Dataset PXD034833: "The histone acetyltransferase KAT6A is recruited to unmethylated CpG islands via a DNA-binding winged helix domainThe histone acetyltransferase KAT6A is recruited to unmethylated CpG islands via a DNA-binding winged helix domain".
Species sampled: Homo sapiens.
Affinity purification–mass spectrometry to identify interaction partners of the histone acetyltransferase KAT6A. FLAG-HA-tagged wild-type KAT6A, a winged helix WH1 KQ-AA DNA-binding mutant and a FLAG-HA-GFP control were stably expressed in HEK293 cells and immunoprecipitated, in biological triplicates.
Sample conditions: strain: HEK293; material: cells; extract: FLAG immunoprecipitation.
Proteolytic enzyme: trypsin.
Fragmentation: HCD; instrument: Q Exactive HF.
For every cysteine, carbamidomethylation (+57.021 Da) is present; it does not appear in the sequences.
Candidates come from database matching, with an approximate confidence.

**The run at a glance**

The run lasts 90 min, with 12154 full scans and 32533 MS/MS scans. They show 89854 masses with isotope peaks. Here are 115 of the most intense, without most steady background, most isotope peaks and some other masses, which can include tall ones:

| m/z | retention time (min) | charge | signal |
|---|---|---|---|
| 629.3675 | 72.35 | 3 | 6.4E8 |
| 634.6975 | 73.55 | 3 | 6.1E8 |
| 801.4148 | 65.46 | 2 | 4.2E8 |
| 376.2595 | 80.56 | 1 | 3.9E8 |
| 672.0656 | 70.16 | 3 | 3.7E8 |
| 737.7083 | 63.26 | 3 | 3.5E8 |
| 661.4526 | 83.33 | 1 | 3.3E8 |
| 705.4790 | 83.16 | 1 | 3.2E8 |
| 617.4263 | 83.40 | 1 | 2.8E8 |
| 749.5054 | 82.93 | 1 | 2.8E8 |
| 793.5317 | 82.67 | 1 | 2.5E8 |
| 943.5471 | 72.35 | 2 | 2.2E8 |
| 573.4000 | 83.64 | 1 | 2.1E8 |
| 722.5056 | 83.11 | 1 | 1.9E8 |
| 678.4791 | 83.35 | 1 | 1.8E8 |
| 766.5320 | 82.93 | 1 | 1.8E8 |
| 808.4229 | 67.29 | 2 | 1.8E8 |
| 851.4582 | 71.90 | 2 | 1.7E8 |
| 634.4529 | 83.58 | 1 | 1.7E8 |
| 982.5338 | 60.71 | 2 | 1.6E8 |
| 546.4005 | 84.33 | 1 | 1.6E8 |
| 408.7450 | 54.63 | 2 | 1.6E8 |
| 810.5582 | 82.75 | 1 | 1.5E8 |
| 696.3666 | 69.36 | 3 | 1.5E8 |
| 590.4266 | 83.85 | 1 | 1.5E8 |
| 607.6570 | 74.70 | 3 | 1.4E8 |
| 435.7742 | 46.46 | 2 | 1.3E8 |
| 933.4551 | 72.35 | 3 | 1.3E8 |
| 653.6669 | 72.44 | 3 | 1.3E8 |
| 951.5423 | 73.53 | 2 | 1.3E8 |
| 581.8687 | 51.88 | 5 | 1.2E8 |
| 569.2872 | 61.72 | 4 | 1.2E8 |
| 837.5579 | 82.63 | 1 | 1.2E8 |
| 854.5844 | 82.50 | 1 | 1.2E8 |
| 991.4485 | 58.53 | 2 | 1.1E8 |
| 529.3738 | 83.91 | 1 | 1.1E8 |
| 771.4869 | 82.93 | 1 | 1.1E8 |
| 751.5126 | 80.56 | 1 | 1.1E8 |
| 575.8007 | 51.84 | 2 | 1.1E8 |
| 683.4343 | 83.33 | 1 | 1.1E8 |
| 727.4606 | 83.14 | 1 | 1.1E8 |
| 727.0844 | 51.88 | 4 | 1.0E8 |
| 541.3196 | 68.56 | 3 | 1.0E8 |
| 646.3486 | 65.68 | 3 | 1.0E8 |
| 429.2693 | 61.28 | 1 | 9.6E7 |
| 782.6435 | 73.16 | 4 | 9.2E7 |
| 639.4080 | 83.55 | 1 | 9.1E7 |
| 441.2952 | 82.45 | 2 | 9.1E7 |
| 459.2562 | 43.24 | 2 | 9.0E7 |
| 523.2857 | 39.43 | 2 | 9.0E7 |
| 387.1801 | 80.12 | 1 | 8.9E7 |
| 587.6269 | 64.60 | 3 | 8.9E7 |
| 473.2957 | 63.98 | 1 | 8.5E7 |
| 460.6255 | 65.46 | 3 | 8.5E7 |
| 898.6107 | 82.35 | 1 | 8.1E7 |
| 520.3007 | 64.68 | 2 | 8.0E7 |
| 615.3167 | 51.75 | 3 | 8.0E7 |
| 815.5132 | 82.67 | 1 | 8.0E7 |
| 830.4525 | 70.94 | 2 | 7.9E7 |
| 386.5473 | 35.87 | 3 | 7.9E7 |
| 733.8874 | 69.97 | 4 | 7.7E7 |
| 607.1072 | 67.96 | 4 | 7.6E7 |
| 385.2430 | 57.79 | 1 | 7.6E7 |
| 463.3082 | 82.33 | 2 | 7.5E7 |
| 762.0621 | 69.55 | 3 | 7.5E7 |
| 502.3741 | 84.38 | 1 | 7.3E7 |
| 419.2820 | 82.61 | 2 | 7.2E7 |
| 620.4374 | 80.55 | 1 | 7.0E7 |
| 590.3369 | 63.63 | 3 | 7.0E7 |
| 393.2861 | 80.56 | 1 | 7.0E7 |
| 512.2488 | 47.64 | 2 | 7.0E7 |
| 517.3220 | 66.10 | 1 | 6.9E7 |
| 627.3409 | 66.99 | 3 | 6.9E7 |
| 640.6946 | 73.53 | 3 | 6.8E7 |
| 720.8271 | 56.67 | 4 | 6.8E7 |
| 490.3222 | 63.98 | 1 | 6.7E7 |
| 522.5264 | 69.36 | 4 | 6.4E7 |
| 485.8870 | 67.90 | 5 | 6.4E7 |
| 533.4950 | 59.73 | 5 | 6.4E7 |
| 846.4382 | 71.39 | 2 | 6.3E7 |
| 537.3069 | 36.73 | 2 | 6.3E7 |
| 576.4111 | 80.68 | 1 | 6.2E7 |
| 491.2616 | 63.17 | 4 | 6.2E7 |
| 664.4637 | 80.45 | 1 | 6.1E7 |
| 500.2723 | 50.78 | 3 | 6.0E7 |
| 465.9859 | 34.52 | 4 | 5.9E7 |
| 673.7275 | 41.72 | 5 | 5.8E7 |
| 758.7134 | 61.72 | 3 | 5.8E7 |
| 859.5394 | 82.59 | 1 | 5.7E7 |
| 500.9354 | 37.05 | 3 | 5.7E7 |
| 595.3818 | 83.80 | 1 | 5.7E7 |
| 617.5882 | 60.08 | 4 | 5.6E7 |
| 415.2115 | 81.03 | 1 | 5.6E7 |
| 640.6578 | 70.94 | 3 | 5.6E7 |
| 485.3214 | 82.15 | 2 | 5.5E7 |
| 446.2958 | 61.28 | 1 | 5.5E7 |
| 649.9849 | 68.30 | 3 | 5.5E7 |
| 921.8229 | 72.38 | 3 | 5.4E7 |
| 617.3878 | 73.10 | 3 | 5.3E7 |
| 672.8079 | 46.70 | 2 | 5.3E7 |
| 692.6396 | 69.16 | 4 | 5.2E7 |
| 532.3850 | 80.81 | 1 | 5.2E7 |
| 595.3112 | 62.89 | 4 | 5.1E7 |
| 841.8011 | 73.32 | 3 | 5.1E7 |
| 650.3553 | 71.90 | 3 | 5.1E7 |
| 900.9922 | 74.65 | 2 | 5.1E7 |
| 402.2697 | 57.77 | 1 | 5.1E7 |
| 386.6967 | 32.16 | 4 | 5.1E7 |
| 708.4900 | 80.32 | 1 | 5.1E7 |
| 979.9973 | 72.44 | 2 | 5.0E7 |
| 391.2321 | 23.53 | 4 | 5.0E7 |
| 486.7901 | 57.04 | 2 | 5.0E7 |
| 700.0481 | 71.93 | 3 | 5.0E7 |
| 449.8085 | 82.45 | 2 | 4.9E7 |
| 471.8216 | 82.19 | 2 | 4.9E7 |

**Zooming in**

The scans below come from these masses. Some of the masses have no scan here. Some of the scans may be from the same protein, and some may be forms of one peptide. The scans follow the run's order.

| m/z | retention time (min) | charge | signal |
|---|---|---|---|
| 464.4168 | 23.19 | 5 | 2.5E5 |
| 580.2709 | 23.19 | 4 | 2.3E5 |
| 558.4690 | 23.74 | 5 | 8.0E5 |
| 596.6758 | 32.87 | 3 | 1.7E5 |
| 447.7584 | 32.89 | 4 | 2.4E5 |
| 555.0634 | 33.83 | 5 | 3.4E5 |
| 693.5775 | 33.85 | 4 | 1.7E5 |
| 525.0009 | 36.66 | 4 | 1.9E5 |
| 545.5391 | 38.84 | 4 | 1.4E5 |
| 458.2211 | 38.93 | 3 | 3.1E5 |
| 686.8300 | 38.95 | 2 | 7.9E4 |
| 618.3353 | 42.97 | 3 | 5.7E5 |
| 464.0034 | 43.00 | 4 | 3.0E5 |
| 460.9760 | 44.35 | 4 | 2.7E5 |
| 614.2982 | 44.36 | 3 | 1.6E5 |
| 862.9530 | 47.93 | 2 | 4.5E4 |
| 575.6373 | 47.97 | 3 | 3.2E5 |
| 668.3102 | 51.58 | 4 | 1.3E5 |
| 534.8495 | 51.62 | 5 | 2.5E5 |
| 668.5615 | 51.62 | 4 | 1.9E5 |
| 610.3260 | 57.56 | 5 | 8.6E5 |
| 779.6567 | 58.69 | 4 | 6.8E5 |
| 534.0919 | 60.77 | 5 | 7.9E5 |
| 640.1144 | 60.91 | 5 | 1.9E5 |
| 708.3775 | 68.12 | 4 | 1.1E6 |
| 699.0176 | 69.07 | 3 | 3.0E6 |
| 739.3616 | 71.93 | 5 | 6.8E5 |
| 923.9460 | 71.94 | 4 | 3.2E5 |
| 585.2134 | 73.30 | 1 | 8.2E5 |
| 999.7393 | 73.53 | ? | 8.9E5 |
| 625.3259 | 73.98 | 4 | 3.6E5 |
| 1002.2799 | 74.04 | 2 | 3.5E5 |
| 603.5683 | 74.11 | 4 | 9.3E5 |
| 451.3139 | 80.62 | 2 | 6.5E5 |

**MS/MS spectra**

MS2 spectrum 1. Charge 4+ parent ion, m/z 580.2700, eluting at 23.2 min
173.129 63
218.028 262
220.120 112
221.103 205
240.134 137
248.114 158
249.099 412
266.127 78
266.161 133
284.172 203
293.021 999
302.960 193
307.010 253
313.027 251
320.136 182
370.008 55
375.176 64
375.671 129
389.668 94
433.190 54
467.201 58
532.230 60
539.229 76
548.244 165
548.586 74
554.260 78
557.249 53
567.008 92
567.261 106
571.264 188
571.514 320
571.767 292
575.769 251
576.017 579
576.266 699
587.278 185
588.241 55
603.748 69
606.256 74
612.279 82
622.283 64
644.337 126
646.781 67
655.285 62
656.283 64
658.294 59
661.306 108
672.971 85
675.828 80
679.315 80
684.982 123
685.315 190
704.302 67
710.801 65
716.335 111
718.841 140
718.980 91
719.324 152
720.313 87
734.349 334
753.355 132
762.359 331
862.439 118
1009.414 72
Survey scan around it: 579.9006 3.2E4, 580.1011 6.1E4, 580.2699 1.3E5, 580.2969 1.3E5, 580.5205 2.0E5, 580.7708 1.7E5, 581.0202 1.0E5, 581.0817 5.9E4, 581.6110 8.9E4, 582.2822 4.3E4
Top candidate: QHAFSSHSSGSQSQKFSSEHK - 0.99
Ion assignments: precursor-NH3^4 13C at 576.27, precursor-NH3^4 at 576.02, b2-NH3 at 249.10, y6 at 734.35, y14^2 at 762.36, precursor-H2O^4 at 575.77, y2 at 284.17, y19^3 13C at 685.32, b5 at 571.26, y5 at 587.28, b3-NH3 at 320.14, b2-H2O at 248.11, y13^2 at 718.84, y2-H2O at 266.16, y14-H2O^2 at 753.36, y19^3 at 684.98, y7 at 862.44, y6-H2O at 716.34, y18^3 at 661.31, b7-NH3^2 at 389.67, y17^3 at 612.28, y15^3 at 554.26, b2 at 266.13, b10-NH3 at 1009.41, b6 at 658.29, b4-NH3 at 467.20, b8-NH3^2 at 433.19

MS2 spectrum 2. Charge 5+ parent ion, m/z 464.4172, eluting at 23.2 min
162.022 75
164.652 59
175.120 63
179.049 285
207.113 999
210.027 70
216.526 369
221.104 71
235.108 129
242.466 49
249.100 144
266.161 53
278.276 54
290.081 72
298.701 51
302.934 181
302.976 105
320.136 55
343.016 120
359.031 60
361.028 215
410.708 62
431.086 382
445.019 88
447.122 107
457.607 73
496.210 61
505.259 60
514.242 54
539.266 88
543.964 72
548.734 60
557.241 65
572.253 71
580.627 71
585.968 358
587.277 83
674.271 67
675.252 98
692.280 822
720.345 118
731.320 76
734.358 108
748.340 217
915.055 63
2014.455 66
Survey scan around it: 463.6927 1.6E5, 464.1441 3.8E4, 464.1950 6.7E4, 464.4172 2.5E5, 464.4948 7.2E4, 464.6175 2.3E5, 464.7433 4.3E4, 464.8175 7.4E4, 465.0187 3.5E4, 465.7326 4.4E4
Top candidate: QHAFSSHSSGSQSQKFSSEHK - 0.90
Ion assignments: y3^2 at 207.11, b2-NH3 at 249.10, y6 at 734.36, y9^2 at 539.27, y5 at 587.28, b11^2 at 557.24, b11-NH3^2 at 548.73, b3-NH3 at 320.14, y2-H2O at 266.16

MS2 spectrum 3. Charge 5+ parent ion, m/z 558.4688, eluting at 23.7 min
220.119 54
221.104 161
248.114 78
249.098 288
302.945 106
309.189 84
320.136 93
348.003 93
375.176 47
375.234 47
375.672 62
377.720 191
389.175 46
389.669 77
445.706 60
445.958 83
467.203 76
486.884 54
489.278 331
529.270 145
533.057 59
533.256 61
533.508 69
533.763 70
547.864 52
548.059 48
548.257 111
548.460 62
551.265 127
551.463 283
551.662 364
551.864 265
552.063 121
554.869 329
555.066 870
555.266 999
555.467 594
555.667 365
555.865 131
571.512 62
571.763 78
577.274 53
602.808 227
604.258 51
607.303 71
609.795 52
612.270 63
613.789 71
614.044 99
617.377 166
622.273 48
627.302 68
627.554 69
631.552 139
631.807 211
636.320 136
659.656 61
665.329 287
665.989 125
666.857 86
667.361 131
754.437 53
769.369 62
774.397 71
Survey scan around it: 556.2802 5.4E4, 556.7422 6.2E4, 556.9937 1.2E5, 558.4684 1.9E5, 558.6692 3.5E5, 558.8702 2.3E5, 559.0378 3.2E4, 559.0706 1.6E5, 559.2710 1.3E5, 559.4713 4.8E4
Top candidate: QHAFSSHSSGSQSQKFSSEHKNLSR - 0.90
Ion assignments: precursor-NH3^5 13C at 555.27, precursor-NH3^5 at 555.07, precursor-NH3^5 13C2 at 555.47, precursor-NH3^5 13C3 at 555.67, y4 at 489.28, precursor-H2O^5 at 554.87, b2-NH3 at 249.10, y18^3 at 665.33, y10^2 at 602.81, y6^2 at 377.72, y5 at 617.38, y9^2 at 529.27, y17^3 at 636.32, y11^2 13C at 667.36, b3-NH3 at 320.14, y11^2 at 666.86, y5^2 at 309.19, b2-H2O at 248.11, b7-NH3^2 at 389.67, b4-NH3 at 467.20, y16^3 at 607.30, y13^2 at 774.40, b12-H2O^2 at 612.27, y6 at 754.44, y3 at 375.23, b7-H2O^2 at 389.18

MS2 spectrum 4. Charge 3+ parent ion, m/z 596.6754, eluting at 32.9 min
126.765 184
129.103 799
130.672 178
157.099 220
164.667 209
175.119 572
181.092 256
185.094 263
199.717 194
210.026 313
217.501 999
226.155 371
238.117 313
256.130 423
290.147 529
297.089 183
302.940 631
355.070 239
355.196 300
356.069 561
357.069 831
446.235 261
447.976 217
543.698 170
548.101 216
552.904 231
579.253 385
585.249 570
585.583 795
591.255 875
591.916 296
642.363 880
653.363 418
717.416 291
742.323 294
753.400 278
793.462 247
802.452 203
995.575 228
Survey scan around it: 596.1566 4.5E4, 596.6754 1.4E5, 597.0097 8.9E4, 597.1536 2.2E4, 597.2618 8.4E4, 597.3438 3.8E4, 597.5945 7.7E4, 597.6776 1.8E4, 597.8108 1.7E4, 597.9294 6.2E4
Top candidate: SPAVKPAAAPKQPVGGGQK - 0.90
Ion assignments: y7 at 642.36, y1-H2O at 129.10, b3 at 256.13, y14^2 at 653.36, b3-H2O at 238.12, b4 at 355.20, y15^2 at 717.42, y8-NH3 at 753.40, b2 at 185.09, y5 at 446.24, b9 at 793.46, y10 at 995.58, a2 at 157.10, y17^2 at 802.45

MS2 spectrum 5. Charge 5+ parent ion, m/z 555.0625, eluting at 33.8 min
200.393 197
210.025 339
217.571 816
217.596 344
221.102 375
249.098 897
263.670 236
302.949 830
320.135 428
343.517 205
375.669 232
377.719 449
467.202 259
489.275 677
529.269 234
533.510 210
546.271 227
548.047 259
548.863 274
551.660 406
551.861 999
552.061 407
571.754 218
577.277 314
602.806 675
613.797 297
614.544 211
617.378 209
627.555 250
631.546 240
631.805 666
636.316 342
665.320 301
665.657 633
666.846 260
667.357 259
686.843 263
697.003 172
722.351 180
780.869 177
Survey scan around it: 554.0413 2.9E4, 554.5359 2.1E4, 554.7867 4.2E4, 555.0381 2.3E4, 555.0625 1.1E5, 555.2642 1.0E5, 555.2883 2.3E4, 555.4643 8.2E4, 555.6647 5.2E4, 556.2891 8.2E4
Against scan 3, this peptide measures about 17.03 Da lighter. The peaks in common include scan 3's y4, y5, y6^2, y9^2, y10^2, y11^2, y17^3 and y18^3.
Top candidate: (-17.03)-QHAFSSHSSGSQSQKFSSEHKNLSR - 0.90
Ion assignments: precursor-NH3^5 13C at 551.86, b2 at 249.10, y4 at 489.28, y10^2 at 602.81, y18^3 13C at 665.66, y6^2 at 377.72, b3 at 320.14, precursor-NH3^5 13C2 at 552.06, precursor-NH3^5 at 551.66, a2 at 221.10, y17^3 at 636.32, y18^3 at 665.32, y11^2 at 666.85, b4 at 467.20, y9^2 at 529.27, y5 at 617.38

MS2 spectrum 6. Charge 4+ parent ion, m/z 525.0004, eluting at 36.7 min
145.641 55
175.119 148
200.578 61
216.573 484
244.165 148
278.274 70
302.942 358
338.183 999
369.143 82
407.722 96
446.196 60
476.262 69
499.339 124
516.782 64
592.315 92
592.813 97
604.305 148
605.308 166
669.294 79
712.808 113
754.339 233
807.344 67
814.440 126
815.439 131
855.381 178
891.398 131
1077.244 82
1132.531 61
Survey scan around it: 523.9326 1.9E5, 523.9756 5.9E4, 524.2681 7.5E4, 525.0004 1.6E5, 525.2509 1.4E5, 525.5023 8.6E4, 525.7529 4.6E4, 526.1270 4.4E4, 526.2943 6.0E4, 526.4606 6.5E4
Top candidate: MKKPSTSGQNFHSDVDYR - 0.90
Ion assignments: y2 at 338.18, y6 at 754.34, y15^2 at 855.38, y1 at 175.12, y7 at 891.40, y12^2 at 712.81, y11^2 at 669.29, y7^2 at 446.20

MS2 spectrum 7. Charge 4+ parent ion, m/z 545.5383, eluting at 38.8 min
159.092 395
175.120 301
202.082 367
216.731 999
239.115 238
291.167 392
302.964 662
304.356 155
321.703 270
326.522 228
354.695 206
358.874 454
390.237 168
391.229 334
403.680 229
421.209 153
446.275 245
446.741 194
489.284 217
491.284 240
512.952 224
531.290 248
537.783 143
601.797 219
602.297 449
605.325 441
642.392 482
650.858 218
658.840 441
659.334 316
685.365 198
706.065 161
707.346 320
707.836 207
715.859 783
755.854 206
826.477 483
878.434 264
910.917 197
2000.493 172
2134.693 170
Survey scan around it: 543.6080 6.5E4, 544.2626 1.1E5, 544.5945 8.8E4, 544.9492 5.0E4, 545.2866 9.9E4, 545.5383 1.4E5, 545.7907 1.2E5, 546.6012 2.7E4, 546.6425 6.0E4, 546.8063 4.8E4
Top candidate: HTSKNLKAPPPESWNTVSGK via the M+1 peak - 0.90
Ion assignments: b10^3 at 358.87, y6 at 605.33, imm W at 159.09, y3 at 291.17, b11^3 at 391.23, y8 at 878.43, y5 at 491.28, b2 at 239.12, b9^3 at 326.52, b12^2 at 650.86, b9^2 at 489.28, b13-H2O^2 at 685.37, y4 at 390.24, PPPE internal at 421.21

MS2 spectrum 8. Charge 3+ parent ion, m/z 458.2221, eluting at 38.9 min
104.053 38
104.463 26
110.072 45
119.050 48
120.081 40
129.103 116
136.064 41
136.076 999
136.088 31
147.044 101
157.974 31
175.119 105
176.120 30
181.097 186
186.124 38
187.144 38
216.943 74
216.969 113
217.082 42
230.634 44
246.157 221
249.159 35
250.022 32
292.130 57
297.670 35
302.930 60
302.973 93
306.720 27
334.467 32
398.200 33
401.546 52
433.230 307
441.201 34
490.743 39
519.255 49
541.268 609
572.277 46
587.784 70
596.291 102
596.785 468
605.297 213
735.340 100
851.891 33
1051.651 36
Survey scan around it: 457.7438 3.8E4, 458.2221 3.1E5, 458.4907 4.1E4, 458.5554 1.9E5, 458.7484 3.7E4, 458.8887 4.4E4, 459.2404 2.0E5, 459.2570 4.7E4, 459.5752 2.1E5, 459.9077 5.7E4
Top candidate: YQTDLYERER - 0.99
Ion assignments: imm Y at 136.08, y8^2 at 541.27, y9-NH3^2 at 596.79, y6^2 at 433.23, y9^2 at 605.30, y1 at 175.12, y9-H2O^2 at 596.29, y5-NH3 at 735.34, b2 at 292.13, y4-NH3 at 572.28, y3^2 at 230.63, TD internal at 217.08, y7^2 at 490.74

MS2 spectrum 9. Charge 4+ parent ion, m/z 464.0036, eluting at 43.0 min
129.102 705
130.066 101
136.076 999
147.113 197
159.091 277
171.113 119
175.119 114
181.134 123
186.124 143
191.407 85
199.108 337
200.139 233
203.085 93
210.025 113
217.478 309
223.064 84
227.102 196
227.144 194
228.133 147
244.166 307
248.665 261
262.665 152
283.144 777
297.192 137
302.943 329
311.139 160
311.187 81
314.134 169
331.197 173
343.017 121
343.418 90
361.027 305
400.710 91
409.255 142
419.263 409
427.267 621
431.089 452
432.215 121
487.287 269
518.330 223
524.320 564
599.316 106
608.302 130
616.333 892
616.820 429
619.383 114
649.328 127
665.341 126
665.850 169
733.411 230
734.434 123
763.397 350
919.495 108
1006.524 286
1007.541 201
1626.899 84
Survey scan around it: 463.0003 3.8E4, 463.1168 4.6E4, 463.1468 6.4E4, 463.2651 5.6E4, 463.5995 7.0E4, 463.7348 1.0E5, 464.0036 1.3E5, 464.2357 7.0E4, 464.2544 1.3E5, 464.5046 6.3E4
Top candidate: NLKAPPPESWNTVSGKK - 0.99
Ion assignments: y1-H2O at 129.10, b4 at 427.27, b5 at 524.32, y11^2 at 616.82, y4 at 419.26, y9 at 1006.52, imm W at 159.09, a2 at 200.14, y7 at 733.41, y5 at 518.33, y1 at 147.11, PES internal at 314.13, b5^2 at 262.67, b2 at 228.13, b4-H2O at 409.26, KAP internal at 297.19, y11-NH3^2 at 608.30, y12^2 at 665.34, y6 at 619.38, y8 at 919.50, b6^2 at 311.19

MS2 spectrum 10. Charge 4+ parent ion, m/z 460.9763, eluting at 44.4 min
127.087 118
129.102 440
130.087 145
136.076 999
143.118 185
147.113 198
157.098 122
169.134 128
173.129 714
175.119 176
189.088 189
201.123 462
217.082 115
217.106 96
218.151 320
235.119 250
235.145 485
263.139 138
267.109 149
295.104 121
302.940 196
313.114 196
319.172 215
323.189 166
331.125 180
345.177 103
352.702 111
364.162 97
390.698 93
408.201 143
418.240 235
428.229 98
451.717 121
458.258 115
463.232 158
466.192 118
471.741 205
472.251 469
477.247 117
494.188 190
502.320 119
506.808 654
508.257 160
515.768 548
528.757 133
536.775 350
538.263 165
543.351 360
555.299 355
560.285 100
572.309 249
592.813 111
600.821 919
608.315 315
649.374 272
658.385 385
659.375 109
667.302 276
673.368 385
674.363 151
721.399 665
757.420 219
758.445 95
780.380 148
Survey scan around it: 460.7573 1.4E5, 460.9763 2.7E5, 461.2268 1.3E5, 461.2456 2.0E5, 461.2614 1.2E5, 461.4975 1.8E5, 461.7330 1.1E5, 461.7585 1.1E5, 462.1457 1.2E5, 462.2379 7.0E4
Top candidate: ESNYFGLSPEERREK - 0.99
Ion assignments: imm Y at 136.08, y10^2 at 600.82, y8^2 at 515.77, y7^2 at 472.25, y1-H2O at 129.10, y9^2 at 572.31, y1 at 147.11, b3-H2O at 313.11, b4 at 494.19, a2 at 189.09, b3 at 331.13, y1-NH3 at 130.09, a4 at 466.19, b2 at 217.08

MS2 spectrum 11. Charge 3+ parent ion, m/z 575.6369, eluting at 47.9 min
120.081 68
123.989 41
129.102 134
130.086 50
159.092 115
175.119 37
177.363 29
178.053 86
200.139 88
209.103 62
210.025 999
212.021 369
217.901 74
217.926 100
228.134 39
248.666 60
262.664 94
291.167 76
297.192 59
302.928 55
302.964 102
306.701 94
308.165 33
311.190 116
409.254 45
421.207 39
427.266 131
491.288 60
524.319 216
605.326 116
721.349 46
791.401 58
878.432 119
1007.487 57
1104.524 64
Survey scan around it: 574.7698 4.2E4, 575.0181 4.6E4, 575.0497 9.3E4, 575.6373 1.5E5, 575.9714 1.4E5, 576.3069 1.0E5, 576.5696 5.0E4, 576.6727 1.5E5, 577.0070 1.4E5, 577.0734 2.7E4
Compared with scan 9, the neutral mass is about 128.10 Da lighter. Shared peaks include scan 9's b2, b4, b5, b5^2 and b6^2. Shifted by that mass: scan 9's y4 to 291.17 (y3 here), y6 to 491.29 (y5 here), y7 to 605.33 (y6 here), y8 to 791.40 (y7 here), y9 to 878.43 (y8 here).
Top candidate: NLKAPPPESWNTVSGK - 0.99
Ion assignments: b5 at 524.32, y1-H2O at 129.10, b4 at 427.27, y8 at 878.43, y6 at 605.33, b6^2 at 311.19, imm W at 159.09, b5^2 at 262.66, a2 at 200.14, y3 at 291.17, y10 at 1104.52, y5 at 491.29, KAP internal at 297.19, y7 at 791.40, y9 at 1007.49, y1-NH3 at 130.09, b4-H2O at 409.25, b2 at 228.13, PPPE internal at 421.21

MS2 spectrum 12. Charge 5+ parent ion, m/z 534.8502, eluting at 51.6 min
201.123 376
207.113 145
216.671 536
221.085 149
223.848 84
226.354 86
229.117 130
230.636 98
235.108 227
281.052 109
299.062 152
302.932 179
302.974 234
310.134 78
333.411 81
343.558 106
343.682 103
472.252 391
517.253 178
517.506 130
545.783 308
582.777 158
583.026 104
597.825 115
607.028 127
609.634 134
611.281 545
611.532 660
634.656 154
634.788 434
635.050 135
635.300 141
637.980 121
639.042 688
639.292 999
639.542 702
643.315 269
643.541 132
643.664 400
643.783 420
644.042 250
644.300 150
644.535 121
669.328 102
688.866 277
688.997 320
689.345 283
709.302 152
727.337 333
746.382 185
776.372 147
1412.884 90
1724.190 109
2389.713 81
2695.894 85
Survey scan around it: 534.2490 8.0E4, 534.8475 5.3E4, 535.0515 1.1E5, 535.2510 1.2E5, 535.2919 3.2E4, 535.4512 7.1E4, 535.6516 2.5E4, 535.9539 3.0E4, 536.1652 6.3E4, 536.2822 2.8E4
Top candidate: VEDFDHTSRESNYFGLSPEERR - 0.99
Ion assignments: y8^2 at 472.25, a2 at 201.12, y18^3 at 727.34, y17^3 at 689.00, y9^2 at 545.78, y16^3 at 643.32, b12^2 at 709.30, y19^3 at 776.37, y15^3 at 609.63, b2 at 229.12, y5^2 at 343.68, y5-NH3 at 669.33, y3^2 at 230.64

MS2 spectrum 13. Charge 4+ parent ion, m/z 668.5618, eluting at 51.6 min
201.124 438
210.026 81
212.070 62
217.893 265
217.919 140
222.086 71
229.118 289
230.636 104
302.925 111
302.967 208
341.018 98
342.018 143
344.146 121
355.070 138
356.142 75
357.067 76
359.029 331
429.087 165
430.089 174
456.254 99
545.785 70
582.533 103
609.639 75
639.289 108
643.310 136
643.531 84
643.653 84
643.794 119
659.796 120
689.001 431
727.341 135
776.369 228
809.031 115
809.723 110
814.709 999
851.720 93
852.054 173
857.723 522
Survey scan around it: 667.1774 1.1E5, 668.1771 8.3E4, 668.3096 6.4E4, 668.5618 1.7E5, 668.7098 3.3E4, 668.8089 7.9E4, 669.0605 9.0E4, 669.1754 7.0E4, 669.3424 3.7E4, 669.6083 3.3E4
Top candidate: VEDFDHTSRESNYFGLSPEERR via the M+1 peak - 0.90
Ion assignments: y20^3 at 814.71, y21^3 at 857.72, a2 at 201.12, y17^3 at 689.00, b2 at 229.12, y19^3 at 776.37, y16^3 at 643.31, y18^3 at 727.34, b3 at 344.15, y3^2 at 230.64, y15^3 at 609.64, y9^2 at 545.79

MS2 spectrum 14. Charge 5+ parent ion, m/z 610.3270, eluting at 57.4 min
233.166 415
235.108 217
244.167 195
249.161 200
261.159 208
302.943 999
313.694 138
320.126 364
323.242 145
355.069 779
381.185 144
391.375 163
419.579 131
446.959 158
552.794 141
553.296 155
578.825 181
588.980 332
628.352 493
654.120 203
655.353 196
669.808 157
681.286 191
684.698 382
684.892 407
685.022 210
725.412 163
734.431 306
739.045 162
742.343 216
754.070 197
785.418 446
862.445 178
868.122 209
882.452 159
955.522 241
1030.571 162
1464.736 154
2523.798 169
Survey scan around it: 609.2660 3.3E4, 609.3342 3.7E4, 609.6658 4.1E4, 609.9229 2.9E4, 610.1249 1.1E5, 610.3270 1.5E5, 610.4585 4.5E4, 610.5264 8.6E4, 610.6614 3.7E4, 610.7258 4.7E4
Top candidate: FLNADVQGIHSENGPVLVEELGKKHTSK via the M+1 peak - 0.40; or FLNADVQGIHSEN(+0.98)GPVLVEELGKKHTSK - 0.15
Either deamidation, or the instrument picked a heavier isotope.
Ion assignments under the best match: y11^2 at 628.35, a2 at 233.17, y12^2 at 684.89, y13^2 at 734.43, b2 at 261.16, y10^2 at 578.83, y13-H2O^2 at 725.41

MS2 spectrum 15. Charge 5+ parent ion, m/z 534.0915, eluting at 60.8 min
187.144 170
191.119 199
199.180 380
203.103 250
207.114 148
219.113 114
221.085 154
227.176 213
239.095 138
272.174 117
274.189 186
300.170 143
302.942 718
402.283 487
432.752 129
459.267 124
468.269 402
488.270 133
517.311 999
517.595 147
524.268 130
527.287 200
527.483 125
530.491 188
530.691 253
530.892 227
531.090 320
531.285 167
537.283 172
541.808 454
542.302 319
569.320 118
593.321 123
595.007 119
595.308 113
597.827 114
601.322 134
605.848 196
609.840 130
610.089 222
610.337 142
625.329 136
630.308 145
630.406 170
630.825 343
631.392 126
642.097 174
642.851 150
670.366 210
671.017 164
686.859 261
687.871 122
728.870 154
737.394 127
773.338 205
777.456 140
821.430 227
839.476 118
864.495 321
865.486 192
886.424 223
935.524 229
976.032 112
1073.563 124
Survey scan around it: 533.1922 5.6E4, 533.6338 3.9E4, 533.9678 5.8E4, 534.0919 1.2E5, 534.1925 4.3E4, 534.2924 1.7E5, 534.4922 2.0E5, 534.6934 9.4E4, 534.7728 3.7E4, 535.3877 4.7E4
Top candidate: TQEREQIMVLNNKFASFIDKVR - 0.90
Ion assignments: y4 at 517.31, y3 at 402.28, y9^2 at 541.81, y8^2 at 468.27, y7 at 864.50, precursor-NH3^5 13C2 at 531.09, precursor-NH3^5 at 530.69, y8 at 935.52, precursor-NH3^5 13C at 530.89, y10^2 at 605.85, precursor-H2O^5 at 530.49, y2 at 274.19, y5 at 630.41, b12^2 at 728.87, y6 at 777.46, y20^5 at 488.27, y7^2 at 432.75, y8-H2O^2 at 459.27

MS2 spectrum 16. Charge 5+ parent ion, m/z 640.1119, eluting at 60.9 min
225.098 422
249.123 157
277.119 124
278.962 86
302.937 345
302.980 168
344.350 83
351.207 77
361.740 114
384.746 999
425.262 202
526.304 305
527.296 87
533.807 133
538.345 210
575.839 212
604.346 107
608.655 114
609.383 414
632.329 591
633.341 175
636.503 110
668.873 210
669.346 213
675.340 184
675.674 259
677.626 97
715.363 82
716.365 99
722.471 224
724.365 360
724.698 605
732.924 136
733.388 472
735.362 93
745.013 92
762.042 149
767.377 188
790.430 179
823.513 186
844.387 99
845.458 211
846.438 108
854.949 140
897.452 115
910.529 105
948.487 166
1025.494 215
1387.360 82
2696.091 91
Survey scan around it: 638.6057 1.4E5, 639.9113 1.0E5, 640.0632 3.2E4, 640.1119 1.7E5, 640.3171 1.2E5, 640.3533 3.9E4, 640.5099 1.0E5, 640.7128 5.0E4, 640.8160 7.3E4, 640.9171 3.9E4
Top candidate: SHTGEKPYGCNECGKAFSQFSTLALHLR via the M+1 peak - 0.85
Ion assignments: b2 at 225.10, y5 at 609.38, y6 at 722.47, y4 at 538.35, y3 at 425.26, y7 at 823.51, y6^2 at 361.74, precursor-NH3^5 at 636.50

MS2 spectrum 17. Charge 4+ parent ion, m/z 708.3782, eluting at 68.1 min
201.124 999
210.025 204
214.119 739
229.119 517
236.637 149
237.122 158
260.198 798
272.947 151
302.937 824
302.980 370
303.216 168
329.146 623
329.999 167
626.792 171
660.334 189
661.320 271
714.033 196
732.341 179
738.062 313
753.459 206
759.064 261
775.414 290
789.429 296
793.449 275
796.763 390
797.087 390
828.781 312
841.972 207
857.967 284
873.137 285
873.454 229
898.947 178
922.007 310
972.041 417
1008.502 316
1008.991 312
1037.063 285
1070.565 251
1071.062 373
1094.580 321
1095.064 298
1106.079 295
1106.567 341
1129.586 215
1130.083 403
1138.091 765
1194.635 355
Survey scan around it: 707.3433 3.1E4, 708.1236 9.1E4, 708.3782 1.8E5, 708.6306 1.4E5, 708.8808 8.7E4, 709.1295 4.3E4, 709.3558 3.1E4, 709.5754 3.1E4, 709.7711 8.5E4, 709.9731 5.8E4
Top candidate: NVDLLSDMVQEHDEPILKHLKDIK via the M+1 peak - 0.90
Ion assignments: y2 at 260.20, y19^2 at 1138.09, b2 at 214.12, b3 at 329.15, y19-NH3^2 13C at 1130.08, y20^3 at 796.76, y20^2 at 1194.64, y18^2 at 1094.58, y15^2 at 922.01, y17^2 at 1037.06, y13^2 at 793.45, y19^3 at 759.06, y19-NH3^2 at 1129.59, y6 at 753.46

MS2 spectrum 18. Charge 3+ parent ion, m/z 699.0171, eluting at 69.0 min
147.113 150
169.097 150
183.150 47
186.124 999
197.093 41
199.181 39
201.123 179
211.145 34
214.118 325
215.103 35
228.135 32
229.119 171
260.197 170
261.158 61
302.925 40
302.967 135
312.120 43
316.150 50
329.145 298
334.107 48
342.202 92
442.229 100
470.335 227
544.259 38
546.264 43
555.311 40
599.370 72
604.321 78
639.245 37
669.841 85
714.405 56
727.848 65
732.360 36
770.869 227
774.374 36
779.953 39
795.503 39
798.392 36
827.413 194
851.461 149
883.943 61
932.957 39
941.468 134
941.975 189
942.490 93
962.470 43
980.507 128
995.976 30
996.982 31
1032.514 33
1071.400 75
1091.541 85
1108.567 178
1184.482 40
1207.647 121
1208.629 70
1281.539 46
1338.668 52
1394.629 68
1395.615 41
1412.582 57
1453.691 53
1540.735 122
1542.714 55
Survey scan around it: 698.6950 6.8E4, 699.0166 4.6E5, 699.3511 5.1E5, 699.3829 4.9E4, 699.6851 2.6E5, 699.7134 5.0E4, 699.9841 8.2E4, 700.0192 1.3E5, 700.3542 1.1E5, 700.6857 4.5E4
Top candidate: NVDLLSDMVQEHDEPILK - 0.99
Ion assignments: a2 at 186.12, b2 at 214.12, b3 at 329.15, y13^2 at 770.87, y4 at 470.34, y14^2 at 827.41, y16^2 13C at 941.98, LS internal at 201.12, y9 at 1108.57, DL internal at 229.12, y2 at 260.20, y1 at 147.11, y7 at 851.46, y16^2 at 941.47, y8 at 980.51, y13 at 1540.74, y10 at 1207.65, b4 at 442.23, DLL internal at 342.20, y9-NH3 at 1091.54, y11^2 at 669.84, y10^2 at 604.32, y5 at 599.37, y15^2 at 883.94, y6 at 714.41, y12 at 1453.69, y11 at 1338.67, LSD internal at 316.15, SDM internal at 334.11, PI-CO internal at 183.15, b3-NH3 at 312.12, y9-NH3^2 at 546.26, b2-NH3 at 197.09, b5 at 555.31, y16-NH3^2 at 932.96, VD internal at 215.10, PI internal at 211.15, VQ internal at 228.14

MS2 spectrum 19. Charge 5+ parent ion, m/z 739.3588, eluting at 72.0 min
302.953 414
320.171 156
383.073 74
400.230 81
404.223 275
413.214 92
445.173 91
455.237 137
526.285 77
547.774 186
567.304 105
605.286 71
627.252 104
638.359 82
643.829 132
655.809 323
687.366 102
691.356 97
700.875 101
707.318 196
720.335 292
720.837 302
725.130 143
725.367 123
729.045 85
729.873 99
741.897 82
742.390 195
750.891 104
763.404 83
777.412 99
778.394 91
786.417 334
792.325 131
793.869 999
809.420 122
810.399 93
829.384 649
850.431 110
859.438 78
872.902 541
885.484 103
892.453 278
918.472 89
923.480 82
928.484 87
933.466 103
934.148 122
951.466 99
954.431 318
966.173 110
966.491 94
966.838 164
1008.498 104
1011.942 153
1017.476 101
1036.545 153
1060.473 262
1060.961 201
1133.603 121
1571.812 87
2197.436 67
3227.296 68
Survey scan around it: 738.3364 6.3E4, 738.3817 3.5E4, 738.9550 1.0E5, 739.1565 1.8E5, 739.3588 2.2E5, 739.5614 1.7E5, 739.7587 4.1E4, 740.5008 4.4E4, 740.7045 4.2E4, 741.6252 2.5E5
Top candidate: YRPTKNYLSYLTAPDYSAFETDIMRNEFER via the M+2 peak - 0.99
Ion assignments: y12^2 at 793.87, y13^2 at 829.38, y14^2 at 872.90, b13^2 at 786.42, y10^2 at 655.81, y15^2 at 954.43, y11^2 13C at 720.84, y11^2 at 720.34, b15^2 at 892.45, y17^2 at 1060.47, y17^3 at 707.32, b6-H2O at 742.39, y8^2 at 547.77, b2 at 320.17, y16^2 at 1011.94, b8 at 1036.55, b10^2 at 643.83, b17-H2O^2 at 1008.50, b12^2 at 750.89, b13-H2O^2 at 777.41, b11-H2O^2 at 691.36, b13 at 1571.81, b12-H2O^2 at 741.90, b7 at 923.48, y9^2 at 605.29

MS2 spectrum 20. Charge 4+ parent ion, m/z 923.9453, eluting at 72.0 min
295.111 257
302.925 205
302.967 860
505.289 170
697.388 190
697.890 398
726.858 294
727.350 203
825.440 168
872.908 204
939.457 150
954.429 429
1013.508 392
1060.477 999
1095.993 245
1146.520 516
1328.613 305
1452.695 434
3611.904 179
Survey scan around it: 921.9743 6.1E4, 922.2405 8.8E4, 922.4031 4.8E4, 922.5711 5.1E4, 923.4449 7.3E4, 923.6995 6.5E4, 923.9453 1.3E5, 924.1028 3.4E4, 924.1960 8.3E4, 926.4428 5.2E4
Top candidate: YRPTKNYLSYLTAPDYSAFETDIMRNEFER via the M+2 peak - 0.55
Ion assignments: y17^2 at 1060.48, y19^2 at 1146.52, y15^2 at 954.43, y18^2 at 1095.99, y14^2 at 872.91

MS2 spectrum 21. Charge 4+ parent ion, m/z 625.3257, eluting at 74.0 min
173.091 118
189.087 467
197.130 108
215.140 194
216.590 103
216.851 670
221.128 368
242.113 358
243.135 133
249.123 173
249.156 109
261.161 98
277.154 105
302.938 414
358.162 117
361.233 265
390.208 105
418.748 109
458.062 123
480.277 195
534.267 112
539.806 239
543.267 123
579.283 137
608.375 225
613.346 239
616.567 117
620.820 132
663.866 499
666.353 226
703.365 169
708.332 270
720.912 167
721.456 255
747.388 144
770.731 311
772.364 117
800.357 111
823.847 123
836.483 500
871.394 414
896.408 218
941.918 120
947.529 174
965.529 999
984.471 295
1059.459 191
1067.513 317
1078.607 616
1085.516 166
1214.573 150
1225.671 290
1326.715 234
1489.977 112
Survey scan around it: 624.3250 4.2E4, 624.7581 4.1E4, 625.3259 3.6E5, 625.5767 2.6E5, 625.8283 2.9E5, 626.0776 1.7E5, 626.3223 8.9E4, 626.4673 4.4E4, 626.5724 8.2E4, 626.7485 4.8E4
Top candidate: STALEHQEYITFLEDLKSFVK - 0.99
Ion assignments: y8 at 965.53, y9 at 1078.61, y7 at 836.48, y11^2 at 663.87, b2 at 189.09, TF-CO internal at 221.13, b3-H2O at 242.11, y19^3 at 770.73, y10 at 1225.67, y6^2 at 361.23, y6 at 721.46, y10^2 at 613.35, y9^2 at 539.81, y11 at 1326.72, y16^3 at 666.35, y5 at 608.38, b8 at 896.41, y4 at 480.28, IT internal at 215.14, b9 at 1059.46, y8-H2O at 947.53, TF internal at 249.12, precursor-H2O^4 at 620.82, TA internal at 173.09, LED internal at 358.16, y7^2 at 418.75, YI-CO internal at 249.16, y3^2 at 197.13, YI internal at 277.15, FL internal at 261.16

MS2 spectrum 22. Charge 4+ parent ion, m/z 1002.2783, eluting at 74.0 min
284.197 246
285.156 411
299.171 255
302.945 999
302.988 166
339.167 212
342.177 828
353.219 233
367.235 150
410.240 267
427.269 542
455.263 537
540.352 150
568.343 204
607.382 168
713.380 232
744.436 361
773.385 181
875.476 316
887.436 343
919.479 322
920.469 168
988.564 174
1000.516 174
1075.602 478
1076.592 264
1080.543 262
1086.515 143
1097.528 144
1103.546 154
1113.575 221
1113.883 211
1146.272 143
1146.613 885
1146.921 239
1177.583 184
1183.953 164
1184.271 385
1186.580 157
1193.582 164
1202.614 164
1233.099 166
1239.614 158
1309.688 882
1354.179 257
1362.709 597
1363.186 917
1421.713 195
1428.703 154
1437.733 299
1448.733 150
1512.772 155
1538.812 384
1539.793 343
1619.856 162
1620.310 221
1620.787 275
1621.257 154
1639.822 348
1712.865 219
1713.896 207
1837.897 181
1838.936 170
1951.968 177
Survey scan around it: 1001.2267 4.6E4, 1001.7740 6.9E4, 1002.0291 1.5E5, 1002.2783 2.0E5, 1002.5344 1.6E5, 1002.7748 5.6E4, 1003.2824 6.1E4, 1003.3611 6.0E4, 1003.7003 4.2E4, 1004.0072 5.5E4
Top candidate: GVQGIIVVNTEGIPIKSTMDNPTTTQYASLMHSFILK via the M+2 peak - 0.80; or GVQGIIVVN(+0.98)TEGIPIKSTMDNPTTTQYASLMHSFILK via the M+1 peak - 0.10; or GVQGIIVVNTEGIPIKSTMDN(+0.98)PTTTQYASLMHSFILK via the M+1 peak - 0.10
Either deamidation, or the instrument picked a heavier isotope.
Ion assignments under the best match: y10 at 1146.61, y11 at 1309.69, b4 at 342.18, y24^2 at 1362.71, a5 at 427.27, b5 at 455.26, y9 at 1075.60, b3 at 285.16, y13 at 1538.81, y6 at 744.44, y14 at 1639.82, y16^2 at 919.48, y7 at 875.48, y12 at 1437.73, y24-NH3^2 at 1354.18, QGI internal at 299.17, GII internal at 284.20, b6 at 568.34, y17 at 1951.97, y8 at 988.56, y5 at 607.38, y21^2 at 1193.58, y32^3 at 1183.95, a6 at 540.35, y31^3 at 1146.27

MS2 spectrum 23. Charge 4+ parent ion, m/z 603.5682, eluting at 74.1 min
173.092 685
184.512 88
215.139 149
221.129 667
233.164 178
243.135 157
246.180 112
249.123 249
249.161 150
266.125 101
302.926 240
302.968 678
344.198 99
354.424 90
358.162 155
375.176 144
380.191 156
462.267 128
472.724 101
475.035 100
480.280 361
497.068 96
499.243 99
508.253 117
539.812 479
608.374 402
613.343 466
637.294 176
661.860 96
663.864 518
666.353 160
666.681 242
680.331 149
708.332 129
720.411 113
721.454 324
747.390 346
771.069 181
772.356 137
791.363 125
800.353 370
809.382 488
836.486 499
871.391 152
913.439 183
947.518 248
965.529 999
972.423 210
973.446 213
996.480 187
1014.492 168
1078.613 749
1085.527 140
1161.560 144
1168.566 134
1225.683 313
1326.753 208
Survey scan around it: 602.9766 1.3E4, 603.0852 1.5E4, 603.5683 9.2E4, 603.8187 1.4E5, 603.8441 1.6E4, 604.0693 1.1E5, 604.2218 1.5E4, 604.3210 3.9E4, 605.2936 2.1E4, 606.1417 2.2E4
Relative to scan 21, this peptide measures about 87.03 Da lighter. The peaks in common include scan 21's y7, y8, y9, y9^2, y10, y10^2, y11^2 and y16^3. Shifted by that mass: that scan's b8 to 809.38 (b7 here).
Top candidate: TALEHQEYITFLEDLKSFVK - 0.99
Ion assignments: y8 at 965.53, y9 at 1078.61, b2 at 173.09, TF-CO internal at 221.13, y11^2 at 663.86, y7 at 836.49, b7 at 809.38, y9^2 at 539.81, y10^2 at 613.34, y5 at 608.37, y4 at 480.28, y6 at 721.45, y10 at 1225.68, TF internal at 249.12, y8-H2O at 947.52, y16^3 13C at 666.68, y16^3 at 666.35, LE internal at 243.14, LEH internal at 380.19, LED internal at 358.16, IT internal at 215.14, b6 at 680.33, b9 at 1085.53, b10-H2O at 1168.57, y4-H2O at 462.27, b7-H2O at 791.36, LEHQ internal at 508.25, y12^2 at 720.41, y2 at 246.18, HQ internal at 266.13

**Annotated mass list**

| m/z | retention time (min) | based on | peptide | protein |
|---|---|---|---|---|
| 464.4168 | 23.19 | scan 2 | QHAFSSHSSGSQSQKFSSEHK | OTUD4 |
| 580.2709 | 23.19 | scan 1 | QHAFSSHSSGSQSQKFSSEHK | OTUD4 |
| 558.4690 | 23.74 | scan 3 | QHAFSSHSSGSQSQKFSSEHKNLSR | OTUD4 |
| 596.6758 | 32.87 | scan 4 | SPAVKPAAAPKQPVGGGQK | NOLC1 |
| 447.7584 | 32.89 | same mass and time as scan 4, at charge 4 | SPAVKPAAAPKQPVGGGQK | NOLC1 |
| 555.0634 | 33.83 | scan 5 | (-17.03)-QHAFSSHSSGSQSQKFSSEHKNLSR | OTUD4 |
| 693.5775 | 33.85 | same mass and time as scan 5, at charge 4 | (-17.03)-QHAFSSHSSGSQSQKFSSEHKNLSR | OTUD4 |
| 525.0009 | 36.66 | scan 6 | MKKPSTSGQNFHSDVDYR | OTUD4 |
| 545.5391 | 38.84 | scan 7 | HTSKNLKAPPPESWNTVSGK via the M+1 peak | OTUD4 |
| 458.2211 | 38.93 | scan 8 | YQTDLYERER | PPIL4 |
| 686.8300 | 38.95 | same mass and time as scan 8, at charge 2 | YQTDLYERER | PPIL4 |
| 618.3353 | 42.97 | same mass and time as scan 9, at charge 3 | NLKAPPPESWNTVSGKK | OTUD4 |
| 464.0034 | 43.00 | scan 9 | NLKAPPPESWNTVSGKK | OTUD4 |
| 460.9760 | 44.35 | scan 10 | ESNYFGLSPEERREK | OTUD4 |
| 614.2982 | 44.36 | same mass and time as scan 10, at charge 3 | ESNYFGLSPEERREK | OTUD4 |
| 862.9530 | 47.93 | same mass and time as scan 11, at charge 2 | NLKAPPPESWNTVSGK | OTUD4 |
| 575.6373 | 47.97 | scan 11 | NLKAPPPESWNTVSGK | OTUD4 |
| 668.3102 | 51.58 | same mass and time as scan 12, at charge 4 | VEDFDHTSRESNYFGLSPEERR | OTUD4 |
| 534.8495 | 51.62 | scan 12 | VEDFDHTSRESNYFGLSPEERR | OTUD4 |
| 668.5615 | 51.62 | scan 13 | VEDFDHTSRESNYFGLSPEERR via the M+1 peak | OTUD4 |
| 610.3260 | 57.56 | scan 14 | FLNADVQGIHSENGPVLVEELGKKHTSK via the M+1 peak (only a guess) | OTUD4, if the peptide is right |
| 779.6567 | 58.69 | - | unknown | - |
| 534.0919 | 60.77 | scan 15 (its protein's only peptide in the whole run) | TQEREQIMVLNNKFASFIDKVR | KRT77 (or a close relative), a contaminant (rests on one peptide) |
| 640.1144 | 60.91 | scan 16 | SHTGEKPYGCNECGKAFSQFSTLALHLR via the M+1 peak | ZNF146 |
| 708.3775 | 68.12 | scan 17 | NVDLLSDMVQEHDEPILKHLKDIK via the M+1 peak | NAP1L1 |
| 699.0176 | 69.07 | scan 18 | NVDLLSDMVQEHDEPILK | NAP1L1 |
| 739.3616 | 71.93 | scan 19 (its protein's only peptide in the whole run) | YRPTKNYLSYLTAPDYSAFETDIMRNEFER via the M+2 peak | BCAS2 (rests on one peptide) |
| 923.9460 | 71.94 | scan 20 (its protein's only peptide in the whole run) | YRPTKNYLSYLTAPDYSAFETDIMRNEFER via the M+2 peak (uncertain) | BCAS2, if the peptide is right (rests on one peptide) |
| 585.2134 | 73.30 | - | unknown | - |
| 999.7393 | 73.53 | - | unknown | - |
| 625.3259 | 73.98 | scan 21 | STALEHQEYITFLEDLKSFVK | C1QBP |
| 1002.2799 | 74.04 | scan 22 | GVQGIIVVNTEGIPIKSTMDNPTTTQYASLMHSFILK via the M+2 peak (uncertain) | DYNLRB1 |
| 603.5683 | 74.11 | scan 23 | TALEHQEYITFLEDLKSFVK | C1QBP |
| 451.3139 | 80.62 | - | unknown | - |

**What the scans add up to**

- Scans 1, 2, 3, 5, 6, 7, 9, 10, 11, 12 and 13: 8 peptides of OTU domain-containing protein 4 (OTUD4, Q01804). These scans cover residues 324-362, 389-413 and 427-450 of its 1114 residues. Scan 14 may belong here too.
- Scans 17 and 18: 2 peptides of Nucleosome assembly protein 1-like 1 (NAP1L1, P55209). These scans cover residues 177-200 of its 391 residues.
- Scans 21 and 23: 2 peptides of Complement component 1 Q subcomponent-binding protein, mitochondrial (C1QBP, Q07021). These scans cover residues 260-280 of its 282 residues.